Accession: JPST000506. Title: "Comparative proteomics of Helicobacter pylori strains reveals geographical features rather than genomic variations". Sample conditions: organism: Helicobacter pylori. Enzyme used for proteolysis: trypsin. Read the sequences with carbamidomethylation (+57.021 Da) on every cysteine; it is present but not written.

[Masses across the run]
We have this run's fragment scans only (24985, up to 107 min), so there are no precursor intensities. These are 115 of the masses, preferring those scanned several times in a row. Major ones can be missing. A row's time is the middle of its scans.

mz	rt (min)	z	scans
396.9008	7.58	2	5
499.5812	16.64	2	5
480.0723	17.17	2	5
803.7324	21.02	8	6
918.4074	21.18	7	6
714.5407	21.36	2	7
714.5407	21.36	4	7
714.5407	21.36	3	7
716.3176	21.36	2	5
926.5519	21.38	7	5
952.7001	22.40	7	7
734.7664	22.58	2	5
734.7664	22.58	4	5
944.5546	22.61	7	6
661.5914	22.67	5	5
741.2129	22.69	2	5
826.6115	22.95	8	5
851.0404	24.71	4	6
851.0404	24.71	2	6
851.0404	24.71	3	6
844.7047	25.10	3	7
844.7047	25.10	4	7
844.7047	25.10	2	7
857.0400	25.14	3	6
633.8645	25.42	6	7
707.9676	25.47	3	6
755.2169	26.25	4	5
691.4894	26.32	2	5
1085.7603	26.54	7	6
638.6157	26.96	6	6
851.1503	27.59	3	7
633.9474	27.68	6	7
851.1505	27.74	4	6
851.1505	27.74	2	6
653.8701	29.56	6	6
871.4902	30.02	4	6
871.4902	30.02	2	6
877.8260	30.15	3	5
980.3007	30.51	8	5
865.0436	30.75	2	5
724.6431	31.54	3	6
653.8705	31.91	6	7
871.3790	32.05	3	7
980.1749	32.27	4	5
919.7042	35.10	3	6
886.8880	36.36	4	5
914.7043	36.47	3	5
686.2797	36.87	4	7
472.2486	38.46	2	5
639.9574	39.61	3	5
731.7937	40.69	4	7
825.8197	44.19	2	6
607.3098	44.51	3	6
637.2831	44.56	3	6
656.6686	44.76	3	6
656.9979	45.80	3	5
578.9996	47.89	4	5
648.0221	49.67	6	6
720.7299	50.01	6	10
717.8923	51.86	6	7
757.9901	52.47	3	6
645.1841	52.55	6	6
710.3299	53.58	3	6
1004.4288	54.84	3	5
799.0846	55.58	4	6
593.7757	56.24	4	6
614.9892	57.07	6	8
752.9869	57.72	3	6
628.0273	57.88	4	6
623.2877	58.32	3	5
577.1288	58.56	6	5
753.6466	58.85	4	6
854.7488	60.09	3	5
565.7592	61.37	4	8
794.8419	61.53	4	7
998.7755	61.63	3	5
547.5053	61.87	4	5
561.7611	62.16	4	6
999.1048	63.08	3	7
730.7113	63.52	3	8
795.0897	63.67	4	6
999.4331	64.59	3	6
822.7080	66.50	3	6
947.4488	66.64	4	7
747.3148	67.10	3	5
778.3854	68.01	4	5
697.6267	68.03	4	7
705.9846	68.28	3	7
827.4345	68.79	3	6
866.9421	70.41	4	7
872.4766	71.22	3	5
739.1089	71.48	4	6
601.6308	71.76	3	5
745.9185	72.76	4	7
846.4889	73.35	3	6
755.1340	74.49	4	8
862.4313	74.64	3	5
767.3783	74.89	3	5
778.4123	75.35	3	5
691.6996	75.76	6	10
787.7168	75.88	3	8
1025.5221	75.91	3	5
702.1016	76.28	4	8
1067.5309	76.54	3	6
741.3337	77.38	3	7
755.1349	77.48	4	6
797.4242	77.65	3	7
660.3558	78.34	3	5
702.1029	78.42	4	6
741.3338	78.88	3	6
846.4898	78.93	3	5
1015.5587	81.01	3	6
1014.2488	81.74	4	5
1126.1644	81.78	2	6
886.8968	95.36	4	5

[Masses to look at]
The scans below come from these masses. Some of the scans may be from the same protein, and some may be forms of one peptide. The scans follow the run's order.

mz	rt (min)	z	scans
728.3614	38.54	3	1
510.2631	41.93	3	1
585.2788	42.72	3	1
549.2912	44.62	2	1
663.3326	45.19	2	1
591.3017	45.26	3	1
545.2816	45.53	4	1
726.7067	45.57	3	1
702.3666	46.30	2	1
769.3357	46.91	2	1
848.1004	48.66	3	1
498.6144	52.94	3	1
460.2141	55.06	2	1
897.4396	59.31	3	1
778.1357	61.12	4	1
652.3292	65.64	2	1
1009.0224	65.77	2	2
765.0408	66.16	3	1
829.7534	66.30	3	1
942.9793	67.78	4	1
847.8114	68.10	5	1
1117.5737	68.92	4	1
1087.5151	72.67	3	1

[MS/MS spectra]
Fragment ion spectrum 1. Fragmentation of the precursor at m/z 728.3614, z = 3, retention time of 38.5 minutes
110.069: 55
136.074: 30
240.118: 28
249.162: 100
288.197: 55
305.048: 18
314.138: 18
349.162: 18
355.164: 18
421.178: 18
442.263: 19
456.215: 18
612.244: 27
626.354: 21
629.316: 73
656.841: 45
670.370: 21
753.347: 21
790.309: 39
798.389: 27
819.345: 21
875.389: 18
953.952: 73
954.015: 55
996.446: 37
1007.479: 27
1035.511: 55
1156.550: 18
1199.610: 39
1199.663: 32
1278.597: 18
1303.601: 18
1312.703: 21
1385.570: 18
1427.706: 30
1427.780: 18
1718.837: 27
Annotated peaks: 288.197 (y2 +LR); 629.316 (y5 +PED); 1199.610 (y10); 1312.703 (y11 +I); 656.841 (y11²⁺); 1427.706 (y12 +D); 1718.837 (y14 +QY); 953.952 (y16²⁺ +ST); 1035.511 (y17²⁺ +Y); 996.446 (b17-NH3²⁺); 249.162 (a2); 136.074 (immonium Y)
Rank 1: IYSTQYDINAQKEPEDLR (very likely, 90%)
From: Disulfide isomerase (DD776_01610, A0A2T6TDQ8)

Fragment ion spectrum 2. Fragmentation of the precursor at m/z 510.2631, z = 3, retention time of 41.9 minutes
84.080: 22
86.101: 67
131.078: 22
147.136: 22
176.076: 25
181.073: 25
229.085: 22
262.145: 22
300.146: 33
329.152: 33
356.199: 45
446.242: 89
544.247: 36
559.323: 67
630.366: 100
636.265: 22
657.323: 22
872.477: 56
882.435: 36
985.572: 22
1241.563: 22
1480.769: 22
Annotated peaks: 446.242 (y4); 559.323 (y5 +I); 630.366 (y6 +A); 872.477 (y8 +NQ); 985.572 (y9 +L); 544.247 (b6); 657.323 (b7 +L); 882.435 (b9-NH3); 131.078 (a2); 356.199 (internal LNQ); 84.080 (immonium K-NH3)
Rank 1: ASAENALNQAINNAK (toss-up, 60%); or ASAENALNQALNNAK (long shot, 30%)
These differ only by I and L, which have the same mass.
From: Outer inflammatory protein OipA (BB432_02945, A0AAX0RIL0)

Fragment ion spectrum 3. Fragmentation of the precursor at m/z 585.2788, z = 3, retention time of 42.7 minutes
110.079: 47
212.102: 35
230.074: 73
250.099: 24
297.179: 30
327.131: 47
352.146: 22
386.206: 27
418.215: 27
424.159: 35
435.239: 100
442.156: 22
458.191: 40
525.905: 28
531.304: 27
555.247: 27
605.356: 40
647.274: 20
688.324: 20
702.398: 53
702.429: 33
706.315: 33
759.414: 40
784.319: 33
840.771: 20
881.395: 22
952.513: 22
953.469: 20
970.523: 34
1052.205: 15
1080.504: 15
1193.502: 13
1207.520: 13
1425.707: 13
Annotated peaks: 435.239 (y3 +PYR); 605.356 (y5 +GL); 702.398 (y6 +P); 759.414 (y7 +G); 970.523 (y9 +PN); 230.074 (b2 +NN[Deamidated]); 458.191 (b4 +ID); 555.247 (b5 +P); 784.319 (b7 +ND); 418.215 (y3-NH3); 531.304 (y4-NH3); 212.102 (internal PN); 327.131 (internal DPN); 442.156 (internal DPND)
Rank 1: NN[Deamidated]IDPNDPNGPGLPYR (toss-up, 50%); or N[Deamidated]NIDPNDPNGPGLPYR (toss-up, 45%)
Localization is not certain.
From: TonB-dependent receptor (F7218_02900, A0A7K1P045)

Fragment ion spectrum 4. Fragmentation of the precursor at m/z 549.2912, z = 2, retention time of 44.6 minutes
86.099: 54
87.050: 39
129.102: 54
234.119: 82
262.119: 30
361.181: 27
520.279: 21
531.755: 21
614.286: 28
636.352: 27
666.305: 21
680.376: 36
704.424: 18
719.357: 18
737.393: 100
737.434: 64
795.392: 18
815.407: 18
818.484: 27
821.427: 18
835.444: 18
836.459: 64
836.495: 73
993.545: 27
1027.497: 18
Annotated peaks: 680.376 (y6); 737.393 (y7 +G); 836.459 (y8 +V); 262.119 (b2 +NF); 361.181 (b3 +V); 666.305 (b6 +GTF); 719.357 (y7-H2O); 234.119 (a2)
Rank 1: NFVGTFSVAR (very likely, 90%)
From: TonB-dependent receptor (F7218_02900, A0A7K1P045)

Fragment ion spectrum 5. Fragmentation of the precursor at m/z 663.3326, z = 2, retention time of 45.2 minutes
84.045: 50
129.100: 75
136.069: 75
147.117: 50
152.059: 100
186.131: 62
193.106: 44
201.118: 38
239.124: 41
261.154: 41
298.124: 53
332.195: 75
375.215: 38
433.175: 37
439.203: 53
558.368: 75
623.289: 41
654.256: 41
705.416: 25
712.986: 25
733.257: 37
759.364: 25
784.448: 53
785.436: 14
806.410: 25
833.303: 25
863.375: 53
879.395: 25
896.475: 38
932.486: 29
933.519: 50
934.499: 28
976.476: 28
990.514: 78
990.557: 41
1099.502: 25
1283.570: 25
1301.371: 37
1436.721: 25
Annotated peaks: 147.117 (y1 +K); 261.154 (y2 +N); 332.195 (y3 +A); 558.368 (y5 +LI); 705.416 (y6 +F); 933.519 (y8 +NN); 990.557 (y9 +G); 129.100 (y1-H2O); 863.375 (b8-H2O); 976.476 (b9-H2O)
Rank 1: DGYGNNFLIANK (near certain, 99%)
From: Large ribosomal subunit protein bL9 (rplI, A0ABD7CBI0)

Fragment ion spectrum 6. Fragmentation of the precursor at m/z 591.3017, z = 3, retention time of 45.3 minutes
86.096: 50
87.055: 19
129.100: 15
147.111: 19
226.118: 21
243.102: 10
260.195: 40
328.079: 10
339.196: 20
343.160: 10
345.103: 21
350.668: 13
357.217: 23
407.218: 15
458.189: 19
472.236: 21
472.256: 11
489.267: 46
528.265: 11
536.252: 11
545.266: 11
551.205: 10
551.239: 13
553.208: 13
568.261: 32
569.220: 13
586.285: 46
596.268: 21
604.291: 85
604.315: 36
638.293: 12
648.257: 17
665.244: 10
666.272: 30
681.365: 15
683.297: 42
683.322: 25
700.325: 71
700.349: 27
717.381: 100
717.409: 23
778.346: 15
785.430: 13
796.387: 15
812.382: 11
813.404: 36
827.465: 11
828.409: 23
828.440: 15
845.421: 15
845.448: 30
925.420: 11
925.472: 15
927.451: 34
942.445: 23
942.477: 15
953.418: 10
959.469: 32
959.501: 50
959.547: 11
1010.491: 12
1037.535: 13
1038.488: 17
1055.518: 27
Annotated peaks: 147.111 (y1 +K); 260.195 (y2 +L); 489.267 (y4 +ND); 604.291 (y5 +D); 717.381 (y6 +L); 845.448 (y7 +Q); 959.469 (y8 +N); 357.217 (b3 +DKL); 472.236 (b4 +D); 586.285 (b5 +N); 700.325 (b6 +N); 350.668 (b6²⁺); 813.404 (b7 +L); 407.218 (b7²⁺); 927.451 (b8 +N); 1055.518 (b9 +Q); 528.265 (b9²⁺); 129.100 (y1-H2O); 700.349 (y6-NH3); 828.409 (y7-NH3); 942.445 (y8-NH3); 226.118 (b2-H2O); 339.196 (b3-H2O); 568.261 (b5-H2O); 683.297 (b6-NH3); 796.387 (b7-NH3); 1037.535 (b9-H2O); 1038.488 (b9-NH3); 343.160 (internal LDN); 345.103 (internal DND); 458.189 (internal LDND); 86.096 (immonium L/I); 87.055 (immonium N)
Rank 1: DKLDNNLNQLDNDLK (near certain, 99%)
From: Dentin sialophosphopreproprotein (C2R72_03360, A0A2T6VMQ7)

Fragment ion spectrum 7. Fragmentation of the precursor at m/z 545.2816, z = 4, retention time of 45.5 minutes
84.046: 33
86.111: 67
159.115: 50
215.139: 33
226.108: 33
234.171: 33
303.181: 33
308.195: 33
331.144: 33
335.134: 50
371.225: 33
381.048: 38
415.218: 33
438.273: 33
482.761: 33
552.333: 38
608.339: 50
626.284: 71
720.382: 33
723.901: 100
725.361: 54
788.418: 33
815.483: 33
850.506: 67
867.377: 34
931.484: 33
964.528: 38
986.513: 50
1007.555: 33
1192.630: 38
Annotated peaks: 626.284 (y5); 725.361 (y6 +V); 552.333 (b5); 850.506 (b8 +IGQ); 964.528 (b9 +N); 482.761 (b9²⁺); 1192.630 (b11 +VE); 84.046 (immonium E-H2O)
Rank 1: NLRPAIGQNVEFNVDYNSK (very likely, 90%)
From: TonB-dependent receptor (F7218_02900, A0A7K1P045)

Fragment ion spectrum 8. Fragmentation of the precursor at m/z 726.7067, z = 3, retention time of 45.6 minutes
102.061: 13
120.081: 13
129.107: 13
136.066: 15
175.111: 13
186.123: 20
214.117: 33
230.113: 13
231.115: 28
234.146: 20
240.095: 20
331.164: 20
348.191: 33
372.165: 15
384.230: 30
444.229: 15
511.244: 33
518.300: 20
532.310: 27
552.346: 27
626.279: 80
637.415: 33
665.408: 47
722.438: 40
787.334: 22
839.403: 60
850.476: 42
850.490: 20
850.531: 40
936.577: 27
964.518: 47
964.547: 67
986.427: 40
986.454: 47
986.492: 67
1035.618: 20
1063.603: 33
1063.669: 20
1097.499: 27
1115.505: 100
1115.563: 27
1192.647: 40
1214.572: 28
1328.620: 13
Same neutral mass as scan 7, at another charge and at about the same time. Recurring here: scan 7's b5, b8, b9, b11 and y5.
Annotated peaks: 234.146 (y2 +SK); 348.191 (y3 +N); 511.244 (y4 +Y); 626.279 (y5 +D); 839.403 (y7 +NV); 986.454 (y8 +F); 1115.505 (y9 +E); 1214.572 (y10 +V); 1328.620 (y11 +N); 384.230 (b3 +NLR); 552.346 (b5 +PA); 665.408 (b6 +I); 722.438 (b7 +G); 850.490 (b8 +Q); 964.518 (b9 +N); 1063.603 (b10 +V); 532.310 (b10²⁺); 1192.647 (b11 +E); 331.164 (y3-NH3); 1097.499 (y9-H2O); 637.415 (a6); 1035.618 (a10); 186.123 (internal NV-CO); 214.117 (internal NV); 120.081 (immonium F)
Rank 1: NLRPAIGQNVEFNVDYNSK (near certain, 99%)
From: TonB-dependent receptor (F7218_02900, A0A7K1P045)

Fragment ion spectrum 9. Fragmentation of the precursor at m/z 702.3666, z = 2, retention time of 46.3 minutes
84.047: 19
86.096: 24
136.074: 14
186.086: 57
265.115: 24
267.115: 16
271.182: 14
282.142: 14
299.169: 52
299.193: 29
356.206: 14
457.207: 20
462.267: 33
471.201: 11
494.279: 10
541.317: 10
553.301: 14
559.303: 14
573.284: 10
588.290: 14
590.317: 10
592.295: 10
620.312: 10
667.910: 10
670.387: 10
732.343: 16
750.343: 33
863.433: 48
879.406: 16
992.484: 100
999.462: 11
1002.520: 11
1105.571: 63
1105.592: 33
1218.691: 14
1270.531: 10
Annotated peaks: 462.267 (y4); 590.317 (y5 +Q); 750.343 (y6 +C); 863.433 (y7 +L); 992.484 (y8 +E); 1105.571 (y9 +I); 553.301 (y9²⁺); 1218.691 (y10 +I); 186.086 (b2 +NA); 299.169 (b3 +I); 541.317 (b5 +IE); 573.284 (y5-NH3); 732.343 (y6-H2O); 282.142 (b3-NH3); 271.182 (a3); 84.047 (immonium E-H2O); 86.096 (immonium L/I)
Rank 1: NAIIELCQSVEK (near certain, 99%)
From: Heme oxygenase HugZ (hugZ, O25087)

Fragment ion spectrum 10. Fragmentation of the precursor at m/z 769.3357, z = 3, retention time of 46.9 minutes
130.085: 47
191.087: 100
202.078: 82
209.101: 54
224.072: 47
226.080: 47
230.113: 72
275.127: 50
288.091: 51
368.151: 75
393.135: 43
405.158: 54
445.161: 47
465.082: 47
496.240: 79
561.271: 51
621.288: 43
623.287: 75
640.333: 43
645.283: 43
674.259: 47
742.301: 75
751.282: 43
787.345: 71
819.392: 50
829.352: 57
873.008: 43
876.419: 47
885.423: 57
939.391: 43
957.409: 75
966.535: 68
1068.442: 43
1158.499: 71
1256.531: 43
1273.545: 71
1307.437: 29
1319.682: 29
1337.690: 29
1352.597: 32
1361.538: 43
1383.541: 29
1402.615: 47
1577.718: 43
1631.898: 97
Annotated peaks: 496.240 (y4); 742.301 (y6 +MD); 829.352 (y7 +S); 957.409 (y8 +Q); 1158.499 (y10 +SN); 1273.545 (y11 +D); 130.085 (y1-NH3); 939.391 (y8-H2O); 1256.531 (y11-NH3); 1383.541 (y12-H2O); 288.091 (b3-H2O); 191.087 (a2)
Rank 1: MSSNLSSVVQDSNQSMDDYAK (very likely, 90%)
From: a variant or close relative of Methyl-accepting chemotaxis protein (B0X56_06025, A0ABD6QW52)

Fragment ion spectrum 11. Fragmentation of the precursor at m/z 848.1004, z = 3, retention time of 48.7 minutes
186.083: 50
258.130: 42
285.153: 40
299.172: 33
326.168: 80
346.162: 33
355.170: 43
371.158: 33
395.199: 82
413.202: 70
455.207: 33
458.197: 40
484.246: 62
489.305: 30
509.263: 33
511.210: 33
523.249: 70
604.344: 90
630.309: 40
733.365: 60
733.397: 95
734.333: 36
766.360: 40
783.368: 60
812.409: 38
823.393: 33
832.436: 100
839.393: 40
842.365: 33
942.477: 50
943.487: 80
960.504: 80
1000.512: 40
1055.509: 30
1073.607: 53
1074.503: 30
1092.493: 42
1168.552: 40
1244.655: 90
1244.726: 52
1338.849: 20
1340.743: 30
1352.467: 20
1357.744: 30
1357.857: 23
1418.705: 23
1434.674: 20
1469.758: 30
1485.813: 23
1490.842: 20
Annotated peaks: 489.305 (y4); 604.344 (y5 +D); 733.365 (y6 +E); 832.436 (y7 +V); 960.504 (y8 +Q); 1073.607 (y9 +L); 1244.655 (y11 +NG); 1357.744 (y12 +L); 1485.813 (y13 +Q); 630.309 (b6); 942.477 (y8-H2O); 943.487 (y8-NH3); 1340.743 (y12-NH3); 326.168 (b3-H2O); 413.202 (b4-H2O); 484.246 (b5-H2O); 783.368 (b8-H2O); 1168.552 (b12-NH3); 285.153 (internal LNG); 299.172 (internal GQL)
Rank 1: ETISAQNGAQGQLNGLQVEDLTQK (very likely, 90%)
From: HtrA (htrA, A0A5P6A7M4)

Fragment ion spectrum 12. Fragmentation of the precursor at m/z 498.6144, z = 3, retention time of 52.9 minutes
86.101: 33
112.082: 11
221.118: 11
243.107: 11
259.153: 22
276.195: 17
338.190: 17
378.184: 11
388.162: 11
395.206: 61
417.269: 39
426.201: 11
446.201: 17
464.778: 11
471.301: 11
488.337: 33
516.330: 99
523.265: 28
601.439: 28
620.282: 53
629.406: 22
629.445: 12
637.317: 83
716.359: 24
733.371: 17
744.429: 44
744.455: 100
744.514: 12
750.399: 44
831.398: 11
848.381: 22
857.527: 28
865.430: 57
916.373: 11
Annotated peaks: 338.190 (y2 +YR); 395.206 (y3 +G); 523.265 (y4 +Q); 637.317 (y5 +N); 750.399 (y6 +L); 865.430 (y7 +D); 417.269 (b3 +RFL); 516.330 (b4 +V); 629.406 (b5 +L); 744.429 (b6 +D); 857.527 (b7 +L); 378.184 (y3-NH3); 620.282 (y5-NH3); 733.371 (y6-NH3); 848.381 (y7-NH3); 488.337 (a4); 243.107 (internal NQ)
Rank 1: RFLVLDLNQGYR (near certain, 99%)
From: HtrA (htrA, A0A5P6A7M4)

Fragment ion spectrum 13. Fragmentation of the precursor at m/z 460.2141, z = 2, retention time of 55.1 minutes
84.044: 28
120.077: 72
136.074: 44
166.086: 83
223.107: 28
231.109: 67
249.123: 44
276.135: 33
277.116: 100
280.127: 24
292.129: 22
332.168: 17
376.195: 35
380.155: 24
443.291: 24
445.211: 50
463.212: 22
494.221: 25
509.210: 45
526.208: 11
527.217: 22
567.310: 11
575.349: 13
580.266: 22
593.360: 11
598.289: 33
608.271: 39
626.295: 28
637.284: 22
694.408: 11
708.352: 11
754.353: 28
Annotated peaks: 166.086 (y1 +F); 277.116 (b2 +FE); 376.195 (b3 +V); 463.212 (b4 +S); 626.295 (b5 +Y); 754.353 (b6 +Q); 276.135 (y2-H2O); 527.217 (y4-NH3); 445.211 (b4-H2O); 608.271 (b5-H2O); 120.077 (a1); 249.123 (a2); 598.289 (a5); 292.129 (internal YQ); 84.044 (immonium E-H2O); 136.074 (immonium Y)
Rank 1: FEVSYQF (near certain, 99%)
From: TonB-dependent receptor (F7218_02900, A0A7K1P045)

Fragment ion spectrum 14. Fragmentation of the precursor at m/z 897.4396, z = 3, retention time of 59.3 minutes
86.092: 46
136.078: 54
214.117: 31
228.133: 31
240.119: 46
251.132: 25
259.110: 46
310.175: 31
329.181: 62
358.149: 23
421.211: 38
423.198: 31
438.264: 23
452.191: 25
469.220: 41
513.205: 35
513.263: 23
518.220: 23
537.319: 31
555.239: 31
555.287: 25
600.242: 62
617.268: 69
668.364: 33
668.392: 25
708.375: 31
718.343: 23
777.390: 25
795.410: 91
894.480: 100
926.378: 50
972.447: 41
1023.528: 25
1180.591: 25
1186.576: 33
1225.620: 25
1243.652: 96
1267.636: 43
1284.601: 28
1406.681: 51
Annotated peaks: 310.175 (y2 +YK); 438.264 (y3 +K); 537.319 (y4 +V); 708.375 (y6 +GN); 795.410 (y7 +S); 894.480 (y8 +V); 1023.528 (y9 +E); 1186.576 (y10 +Y); 1243.652 (y11 +G); 1406.681 (y12 +Y); 617.268 (b6); 1284.601 (b12); 777.390 (y7-H2O); 1225.620 (y11-H2O); 600.242 (b6-NH3); 926.378 (b9-H2O); 1267.636 (b12-NH3); 214.117 (internal NV); 228.133 (internal NL); 329.181 (internal TIN); 86.092 (immonium L/I); 136.078 (immonium Y)
Rank 1: NMSGNLPETINIYGYEVSGNVKYK (very likely, 90%)
From: a variant or close relative of TonB-dependent receptor (F7218_02900, A0A7K1P045)

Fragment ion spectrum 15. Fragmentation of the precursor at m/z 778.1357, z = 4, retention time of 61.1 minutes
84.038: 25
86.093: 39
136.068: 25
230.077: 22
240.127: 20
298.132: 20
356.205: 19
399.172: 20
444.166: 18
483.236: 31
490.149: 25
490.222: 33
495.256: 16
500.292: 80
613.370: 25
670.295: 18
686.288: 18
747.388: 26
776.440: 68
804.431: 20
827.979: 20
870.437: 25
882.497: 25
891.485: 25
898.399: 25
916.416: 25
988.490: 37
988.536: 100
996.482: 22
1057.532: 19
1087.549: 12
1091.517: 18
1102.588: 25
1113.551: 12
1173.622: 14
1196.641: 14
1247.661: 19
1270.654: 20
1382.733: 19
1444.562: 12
Annotated peaks: 500.292 (y4); 613.370 (y5 +I); 776.440 (y6 +Y); 891.485 (y7 +D); 988.490 (y8 +P); 1102.588 (y9 +N); 1173.622 (y10 +A); 1270.654 (y11 +P); 230.077 (b3 +GGN[Deamidated]); 916.416 (b9); 490.149 (b5-NH3); 686.288 (b7-NH3); 898.399 (b9-H2O); 996.482 (b10-NH3)
Rank 1: GGN[Deamidated]YNPVVNPFAYNSNEPANPDYIPEVR with an M+1 precursor (toss-up, 50%); or GGNYNPVVNPFAYNSNEPANPDYIPEVR with an M+2 precursor (long shot, 15%); or GGNYN[Deamidated]PVVNPFAYNSNEPANPDYIPEVR with an M+1 precursor (long shot, 10%); or GGNYNPVVN[Deamidated]PFAYNSNEPANPDYIPEVR with an M+1 precursor (long shot, 5%)
The 1 Da shift has two readings: isotope or deamidation.
From: a variant or close relative of TonB-dependent receptor (F7218_02900, A0A7K1P045)

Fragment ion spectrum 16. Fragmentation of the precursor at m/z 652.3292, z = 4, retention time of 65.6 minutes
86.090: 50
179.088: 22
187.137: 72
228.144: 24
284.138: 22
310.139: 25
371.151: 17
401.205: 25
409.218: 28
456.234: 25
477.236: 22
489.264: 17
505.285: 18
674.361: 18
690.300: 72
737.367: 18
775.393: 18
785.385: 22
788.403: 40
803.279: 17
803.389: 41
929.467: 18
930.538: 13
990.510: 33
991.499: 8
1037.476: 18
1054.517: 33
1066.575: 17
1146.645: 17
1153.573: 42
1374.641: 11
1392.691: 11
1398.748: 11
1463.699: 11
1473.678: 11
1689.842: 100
Annotated peaks: 489.264 (y4); 737.367 (y6 +TM[Oxidation]); 1054.517 (y9 +SET); 1153.573 (y10 +V); 788.403 (y14²⁺); 1689.842 (y15 +N); 401.205 (b4); 690.300 (b7 +SSD); 803.389 (b8 +I); 310.139 (y5-NH3²⁺); 1037.476 (y9-NH3); 1374.641 (y12-NH3); 785.385 (b8-H2O); 775.393 (a8)
Rank 1: TLADSSDILNIATHVSETTM[Oxidation]NLDK with an M+1 precursor (likely, 80%); or TLADSSDILN[Deamidated]IATHVSETTM[Oxidation]NLDK (long shot, 10%)
The 1 Da shift has two readings: isotope or deamidation.
From: a variant or close relative of Methyl-accepting chemotaxis protein (B0X56_06025, A0ABD6QW52)

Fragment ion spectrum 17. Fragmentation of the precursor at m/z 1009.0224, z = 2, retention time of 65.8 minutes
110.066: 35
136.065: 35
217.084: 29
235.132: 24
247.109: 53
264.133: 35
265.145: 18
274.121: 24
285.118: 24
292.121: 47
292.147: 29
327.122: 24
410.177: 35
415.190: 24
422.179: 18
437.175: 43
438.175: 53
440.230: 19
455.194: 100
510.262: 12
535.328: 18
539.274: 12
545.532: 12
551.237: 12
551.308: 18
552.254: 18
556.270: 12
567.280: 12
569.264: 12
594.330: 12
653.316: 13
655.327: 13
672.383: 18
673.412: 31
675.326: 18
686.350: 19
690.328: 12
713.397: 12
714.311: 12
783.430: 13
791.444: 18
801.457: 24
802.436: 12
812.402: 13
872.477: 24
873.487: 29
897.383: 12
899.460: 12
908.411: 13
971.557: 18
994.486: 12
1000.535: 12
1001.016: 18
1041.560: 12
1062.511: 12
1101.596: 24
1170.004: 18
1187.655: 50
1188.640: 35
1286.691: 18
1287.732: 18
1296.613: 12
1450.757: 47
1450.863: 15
Annotated peaks: 535.328 (y5); 672.383 (y6 +H); 801.457 (y7 +E); 872.477 (y8 +A); 971.557 (y9 +V); 1187.655 (y11 +SE); 594.330 (y11²⁺); 1286.691 (y12 +V); 292.121 (b2 +QY); 455.194 (b3 +Y); 783.430 (y7-H2O); 274.121 (b2-H2O); 437.175 (b3-H2O); 438.175 (b3-NH3); 551.237 (b4-NH3); 714.311 (b5-NH3); 812.402 (b6-H2O); 899.460 (b7-H2O); 264.133 (a2); 1000.535 (precursor-NH3²⁺); 1188.640 (y11 M+1)
Rank 1: QYYIYVSEVAEHFAGLK (near certain, 99%)
From: Heme oxygenase HugZ (hugZ, O25087)

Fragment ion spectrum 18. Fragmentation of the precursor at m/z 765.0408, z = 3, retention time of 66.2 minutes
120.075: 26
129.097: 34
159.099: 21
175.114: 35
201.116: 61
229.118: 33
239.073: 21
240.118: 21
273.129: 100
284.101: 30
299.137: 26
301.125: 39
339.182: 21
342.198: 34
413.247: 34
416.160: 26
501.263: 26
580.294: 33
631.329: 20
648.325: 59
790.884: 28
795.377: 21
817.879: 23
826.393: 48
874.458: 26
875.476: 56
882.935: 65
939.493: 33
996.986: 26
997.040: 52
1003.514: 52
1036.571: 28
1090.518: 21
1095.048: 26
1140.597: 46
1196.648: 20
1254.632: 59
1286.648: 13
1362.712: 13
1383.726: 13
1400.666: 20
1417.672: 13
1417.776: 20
Annotated peaks: 175.114 (y1 +R); 501.263 (y3 +YY); 648.325 (y4 +F); 875.476 (y6 +NI); 1003.514 (y7 +Q); 1140.597 (y8 +H); 1254.632 (y9 +N); 1417.672 (y10 +Y); 790.884 (y11²⁺ +Y); 826.393 (y12²⁺ +A); 882.935 (y13²⁺ +L); 939.493 (y14²⁺ +I); 996.986 (y15²⁺ +D); 301.125 (b2 +NW); 416.160 (b3 +D); 817.879 (y12-NH3²⁺); 874.458 (y13-NH3²⁺); 284.101 (b2-NH3); 1400.666 (b11-H2O); 273.129 (a2); 229.118 (internal DI); 413.247 (internal DILA)
Rank 1: NWDILAYYNHQNIFYYR (near certain, 99%)
From: TonB-dependent receptor (F7218_02900, A0A7K1P045)

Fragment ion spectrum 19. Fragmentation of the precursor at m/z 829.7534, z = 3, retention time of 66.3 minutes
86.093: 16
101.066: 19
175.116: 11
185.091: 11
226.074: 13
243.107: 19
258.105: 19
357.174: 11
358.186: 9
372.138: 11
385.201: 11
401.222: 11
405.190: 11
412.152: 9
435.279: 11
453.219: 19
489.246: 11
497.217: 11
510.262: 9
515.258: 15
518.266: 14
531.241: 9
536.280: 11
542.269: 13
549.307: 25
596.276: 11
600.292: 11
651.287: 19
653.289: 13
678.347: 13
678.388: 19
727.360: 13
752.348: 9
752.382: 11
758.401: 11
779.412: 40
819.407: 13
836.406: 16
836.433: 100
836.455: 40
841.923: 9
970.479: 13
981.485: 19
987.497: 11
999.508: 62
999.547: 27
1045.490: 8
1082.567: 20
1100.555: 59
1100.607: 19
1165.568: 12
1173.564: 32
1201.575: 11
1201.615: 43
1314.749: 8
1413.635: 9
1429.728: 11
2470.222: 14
Annotated peaks: 175.116 (y1 +R); 435.279 (y3 +FL); 549.307 (y4 +N); 678.347 (y5 +E); 779.412 (y6 +T); 836.433 (y7 +G); 999.508 (y8 +Y); 1100.555 (y9 +T); 1201.575 (y10 +T); 1429.728 (y12 +DL); 542.269 (b5); 987.497 (b9); 1173.564 (b11 +AD); 819.407 (y7-NH3); 981.485 (y8-H2O); 1082.567 (y9-H2O); 653.289 (b6-NH3); 752.348 (b7-NH3); 970.479 (b9-NH3); 243.107 (internal NQ); 489.246 (internal NQVF)
Rank 1: GLQENQVFAADLTTYGTENFLR (near certain, 99%)
From: a variant or close relative of Cbb3-type cytochrome c oxidase subunit CcoP (ccoP, O87196)

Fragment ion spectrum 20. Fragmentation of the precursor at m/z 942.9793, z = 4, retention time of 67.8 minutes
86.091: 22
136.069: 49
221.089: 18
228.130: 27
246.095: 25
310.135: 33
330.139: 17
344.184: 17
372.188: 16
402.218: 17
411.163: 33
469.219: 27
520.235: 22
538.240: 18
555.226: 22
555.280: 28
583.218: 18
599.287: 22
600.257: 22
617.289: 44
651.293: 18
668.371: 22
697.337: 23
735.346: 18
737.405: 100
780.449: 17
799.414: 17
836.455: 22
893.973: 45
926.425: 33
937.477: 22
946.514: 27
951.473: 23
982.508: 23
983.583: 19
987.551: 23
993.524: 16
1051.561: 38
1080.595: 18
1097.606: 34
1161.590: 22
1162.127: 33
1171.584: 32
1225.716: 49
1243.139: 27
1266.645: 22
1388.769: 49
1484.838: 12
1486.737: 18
Annotated peaks: 737.405 (y7); 836.455 (y8 +V); 983.583 (y9 +F); 1097.606 (y10 +N); 1225.716 (y11 +K); 1388.769 (y12 +Y); 893.973 (y16²⁺); 937.477 (y17²⁺ +S); 1051.561 (y19²⁺ +EV); 1161.590 (y21²⁺ +GY); 1243.139 (y22²⁺ +Y); 246.095 (b2 +NM); 617.289 (b6); 1171.584 (b11); 1080.595 (y10-NH3); 799.414 (y14-H2O²⁺); 599.287 (b6-H2O); 600.257 (b6-NH3); 697.337 (b7-NH3); 926.425 (b9-H2O); 1266.645 (b12-H2O); 1486.737 (b14-H2O); 344.184 (internal ETI); 668.371 (internal PETINI)
Rank 1: NMSGNLPETINIYGYEVSGNVQYKNFVGTFSVAR (very likely, 90%)
From: TonB-dependent receptor (F7218_02900, A0A7K1P045)

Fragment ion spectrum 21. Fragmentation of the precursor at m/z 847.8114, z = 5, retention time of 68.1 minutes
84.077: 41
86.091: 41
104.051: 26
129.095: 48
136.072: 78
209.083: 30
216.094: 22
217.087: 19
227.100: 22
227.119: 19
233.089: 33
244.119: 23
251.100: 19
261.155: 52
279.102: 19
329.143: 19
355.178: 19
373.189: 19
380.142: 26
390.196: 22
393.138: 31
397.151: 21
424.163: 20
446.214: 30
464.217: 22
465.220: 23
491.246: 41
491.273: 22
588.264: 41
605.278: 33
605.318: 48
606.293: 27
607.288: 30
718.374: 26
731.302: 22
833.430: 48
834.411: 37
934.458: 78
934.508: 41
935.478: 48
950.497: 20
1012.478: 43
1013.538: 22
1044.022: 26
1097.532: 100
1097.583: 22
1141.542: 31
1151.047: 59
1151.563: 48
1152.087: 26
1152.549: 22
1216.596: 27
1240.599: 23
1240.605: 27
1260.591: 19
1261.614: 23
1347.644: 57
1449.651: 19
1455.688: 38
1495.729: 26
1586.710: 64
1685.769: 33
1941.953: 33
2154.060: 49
Annotated peaks: 261.155 (y2 +NK); 390.196 (y3 +E); 491.246 (y4 +T); 605.278 (y5 +N); 718.374 (y6 +I); 833.430 (y7 +D); 934.458 (y8 +T); 1097.532 (y9 +Y); 1260.591 (y10 +Y); 1347.644 (y11 +S); 279.102 (b2 +YD); 393.138 (b4 +GG); 1151.047 (b20²⁺); 1216.596 (b21²⁺ +M); 373.189 (y3-NH3); 588.264 (y5-NH3); 1685.769 (y15-H2O); 136.072 (a1); 251.100 (a2); 446.214 (internal VSQM); 104.051 (immonium M); 1151.563 (b20²⁺ M+1); 1261.614 (y10 M+1)
Rank 1: YDGGVPEKKFAYSHYDEVSQMVIAATSYYTDINTENK with an M+1 precursor (very likely, 90%)
From: Methyl-accepting chemotaxis protein (B0X56_06025, A0ABD6QW52)

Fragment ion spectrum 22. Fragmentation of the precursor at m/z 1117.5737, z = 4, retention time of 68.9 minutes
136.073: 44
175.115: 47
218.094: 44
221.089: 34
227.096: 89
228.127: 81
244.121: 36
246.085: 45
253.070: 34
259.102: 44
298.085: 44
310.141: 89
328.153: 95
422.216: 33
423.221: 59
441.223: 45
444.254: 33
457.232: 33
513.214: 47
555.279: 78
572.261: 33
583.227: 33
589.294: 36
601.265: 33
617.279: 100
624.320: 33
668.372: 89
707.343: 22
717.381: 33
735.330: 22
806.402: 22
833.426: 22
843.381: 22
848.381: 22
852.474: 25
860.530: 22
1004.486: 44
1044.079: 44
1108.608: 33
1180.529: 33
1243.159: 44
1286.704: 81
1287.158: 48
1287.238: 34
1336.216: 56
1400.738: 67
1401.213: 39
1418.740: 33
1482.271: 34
Against scan 20, this peptide measures about 698.38 Da heavier. Recurring here: scan 20's b6. Moved by the same mass, divided by the ion's charge: that scan's y16²⁺ to 1243.159 (y22²⁺ here), y19²⁺ to 1400.738 (y25²⁺ here).
Annotated peaks: 717.381 (y6); 1044.079 (y18²⁺); 1243.159 (y22²⁺); 1286.704 (y23²⁺ +S); 1336.216 (y24²⁺ +V); 1400.738 (y25²⁺ +E); 1482.271 (y26²⁺ +Y); 617.279 (b6); 843.381 (b8 +PE); 1418.740 (y13-NH3); 218.094 (a2); 589.294 (a6); 310.141 (internal PET-H2O); 328.153 (internal PET); 513.214 (internal YGYE); 555.279 (internal PETIN); 668.372 (internal PETINI)
Rank 1: NMSGNLPETINIYGYEVSGNVQYKNFVGTFSVARSWPTAR (very likely, 90%)
From: TonB-dependent receptor (F7218_02900, A0A7K1P045)

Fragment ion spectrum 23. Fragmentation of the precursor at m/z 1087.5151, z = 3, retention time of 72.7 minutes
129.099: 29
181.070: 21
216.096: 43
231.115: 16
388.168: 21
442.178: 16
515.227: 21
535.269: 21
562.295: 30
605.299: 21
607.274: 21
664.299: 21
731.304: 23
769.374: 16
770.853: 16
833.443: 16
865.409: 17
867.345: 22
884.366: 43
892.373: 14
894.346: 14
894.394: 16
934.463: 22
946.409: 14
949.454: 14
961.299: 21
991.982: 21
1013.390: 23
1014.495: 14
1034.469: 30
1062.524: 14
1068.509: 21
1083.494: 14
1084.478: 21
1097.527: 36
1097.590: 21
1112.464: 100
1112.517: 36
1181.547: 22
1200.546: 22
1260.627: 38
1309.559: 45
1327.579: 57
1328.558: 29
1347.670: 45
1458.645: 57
Annotated peaks: 605.299 (y5); 833.443 (y7 +DI); 934.463 (y8 +T); 1097.527 (y9 +Y); 1260.627 (y10 +Y); 1347.670 (y11 +S); 884.366 (b7); 1013.390 (b8 +E); 1112.464 (b9 +V); 1327.579 (b11 +SQ); 664.299 (b11²⁺); 1458.645 (b12 +M); 1181.547 (b10-H2O); 1309.559 (b11-H2O); 770.853 (b13-NH3²⁺); 991.982 (b18-H2O²⁺); 1084.478 (a9); 231.115 (internal MV); 388.168 (internal YSH); 515.227 (internal TSYY)
Rank 1: FAYSHYDEVSQMVIAATSYYTDINTENK (very likely, 90%)
From: Methyl-accepting chemotaxis protein (B0X56_06025, A0ABD6QW52)

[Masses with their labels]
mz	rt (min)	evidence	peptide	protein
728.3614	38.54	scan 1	IYSTQYDINAQKEPEDLR	Disulfide isomerase (A0A2T6TDQ8)
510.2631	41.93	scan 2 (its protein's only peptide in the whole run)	ASAENALNQAINNAK (I or L uncertain)	Outer inflammatory protein OipA (A0AAX0RIL0) (rests on one peptide)
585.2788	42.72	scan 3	NN[Deamidated]IDPNDPNGPGLPYR (site uncertain)	TonB-dependent receptor (A0A7K1P045)
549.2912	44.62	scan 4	NFVGTFSVAR	TonB-dependent receptor (A0A7K1P045)
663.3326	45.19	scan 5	DGYGNNFLIANK	rplI
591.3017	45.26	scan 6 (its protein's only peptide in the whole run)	DKLDNNLNQLDNDLK	Dentin sialophosphopreproprotein (A0A2T6VMQ7) (rests on one peptide)
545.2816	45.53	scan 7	NLRPAIGQNVEFNVDYNSK	TonB-dependent receptor (A0A7K1P045)
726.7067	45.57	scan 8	NLRPAIGQNVEFNVDYNSK	TonB-dependent receptor (A0A7K1P045)
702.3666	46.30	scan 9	NAIIELCQSVEK	hugZ
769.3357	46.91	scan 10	MSSNLSSVVQDSNQSMDDYAK	a variant or close relative of Methyl-accepting chemotaxis protein (A0ABD6QW52)
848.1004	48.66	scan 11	ETISAQNGAQGQLNGLQVEDLTQK	htrA
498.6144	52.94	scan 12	RFLVLDLNQGYR	htrA
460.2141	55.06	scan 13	FEVSYQF	TonB-dependent receptor (A0A7K1P045)
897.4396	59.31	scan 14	NMSGNLPETINIYGYEVSGNVKYK	a variant or close relative of TonB-dependent receptor (A0A7K1P045)
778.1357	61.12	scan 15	GGN[Deamidated]YNPVVNPFAYNSNEPANPDYIPEVR with an M+1 precursor (uncertain)	a variant or close relative of TonB-dependent receptor (A0A7K1P045)
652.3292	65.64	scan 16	TLADSSDILNIATHVSETTM[Oxidation]NLDK with an M+1 precursor (uncertain)	a variant or close relative of Methyl-accepting chemotaxis protein (A0ABD6QW52)
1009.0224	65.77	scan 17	QYYIYVSEVAEHFAGLK	hugZ
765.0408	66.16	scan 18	NWDILAYYNHQNIFYYR	TonB-dependent receptor (A0A7K1P045)
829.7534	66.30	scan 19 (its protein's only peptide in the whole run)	GLQENQVFAADLTTYGTENFLR	a variant or close relative of ccoP (rests on one peptide)
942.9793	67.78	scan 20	NMSGNLPETINIYGYEVSGNVQYKNFVGTFSVAR	TonB-dependent receptor (A0A7K1P045)
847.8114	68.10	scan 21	YDGGVPEKKFAYSHYDEVSQMVIAATSYYTDINTENK with an M+1 precursor	Methyl-accepting chemotaxis protein (A0ABD6QW52)
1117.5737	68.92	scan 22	NMSGNLPETINIYGYEVSGNVQYKNFVGTFSVARSWPTAR	TonB-dependent receptor (A0A7K1P045)
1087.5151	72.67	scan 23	FAYSHYDEVSQMVIAATSYYTDINTENK	Methyl-accepting chemotaxis protein (A0ABD6QW52)

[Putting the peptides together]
- Scans 3, 4, 7, 8, 13, 14, 15, 18, 20 and 22: 9 peptides of TonB-dependent receptor (F7218_02900, A0A7K1P045) or of its close relatives.
- Scans 9 and 17: 2 peptides of Heme oxygenase HugZ (hugZ, O25087). These scans cover residues 69-80 and 125-141 of its 251 residues.
- Scans 10, 16, 21 and 23: 4 peptides of Methyl-accepting chemotaxis protein (B0X56_06025, A0ABD6QW52) or of its close relatives.
- Scans 11 and 12: 2 peptides of HtrA (htrA, A0A5P6A7M4). These scans cover residues 374-397 and 460-471 of its 476 residues.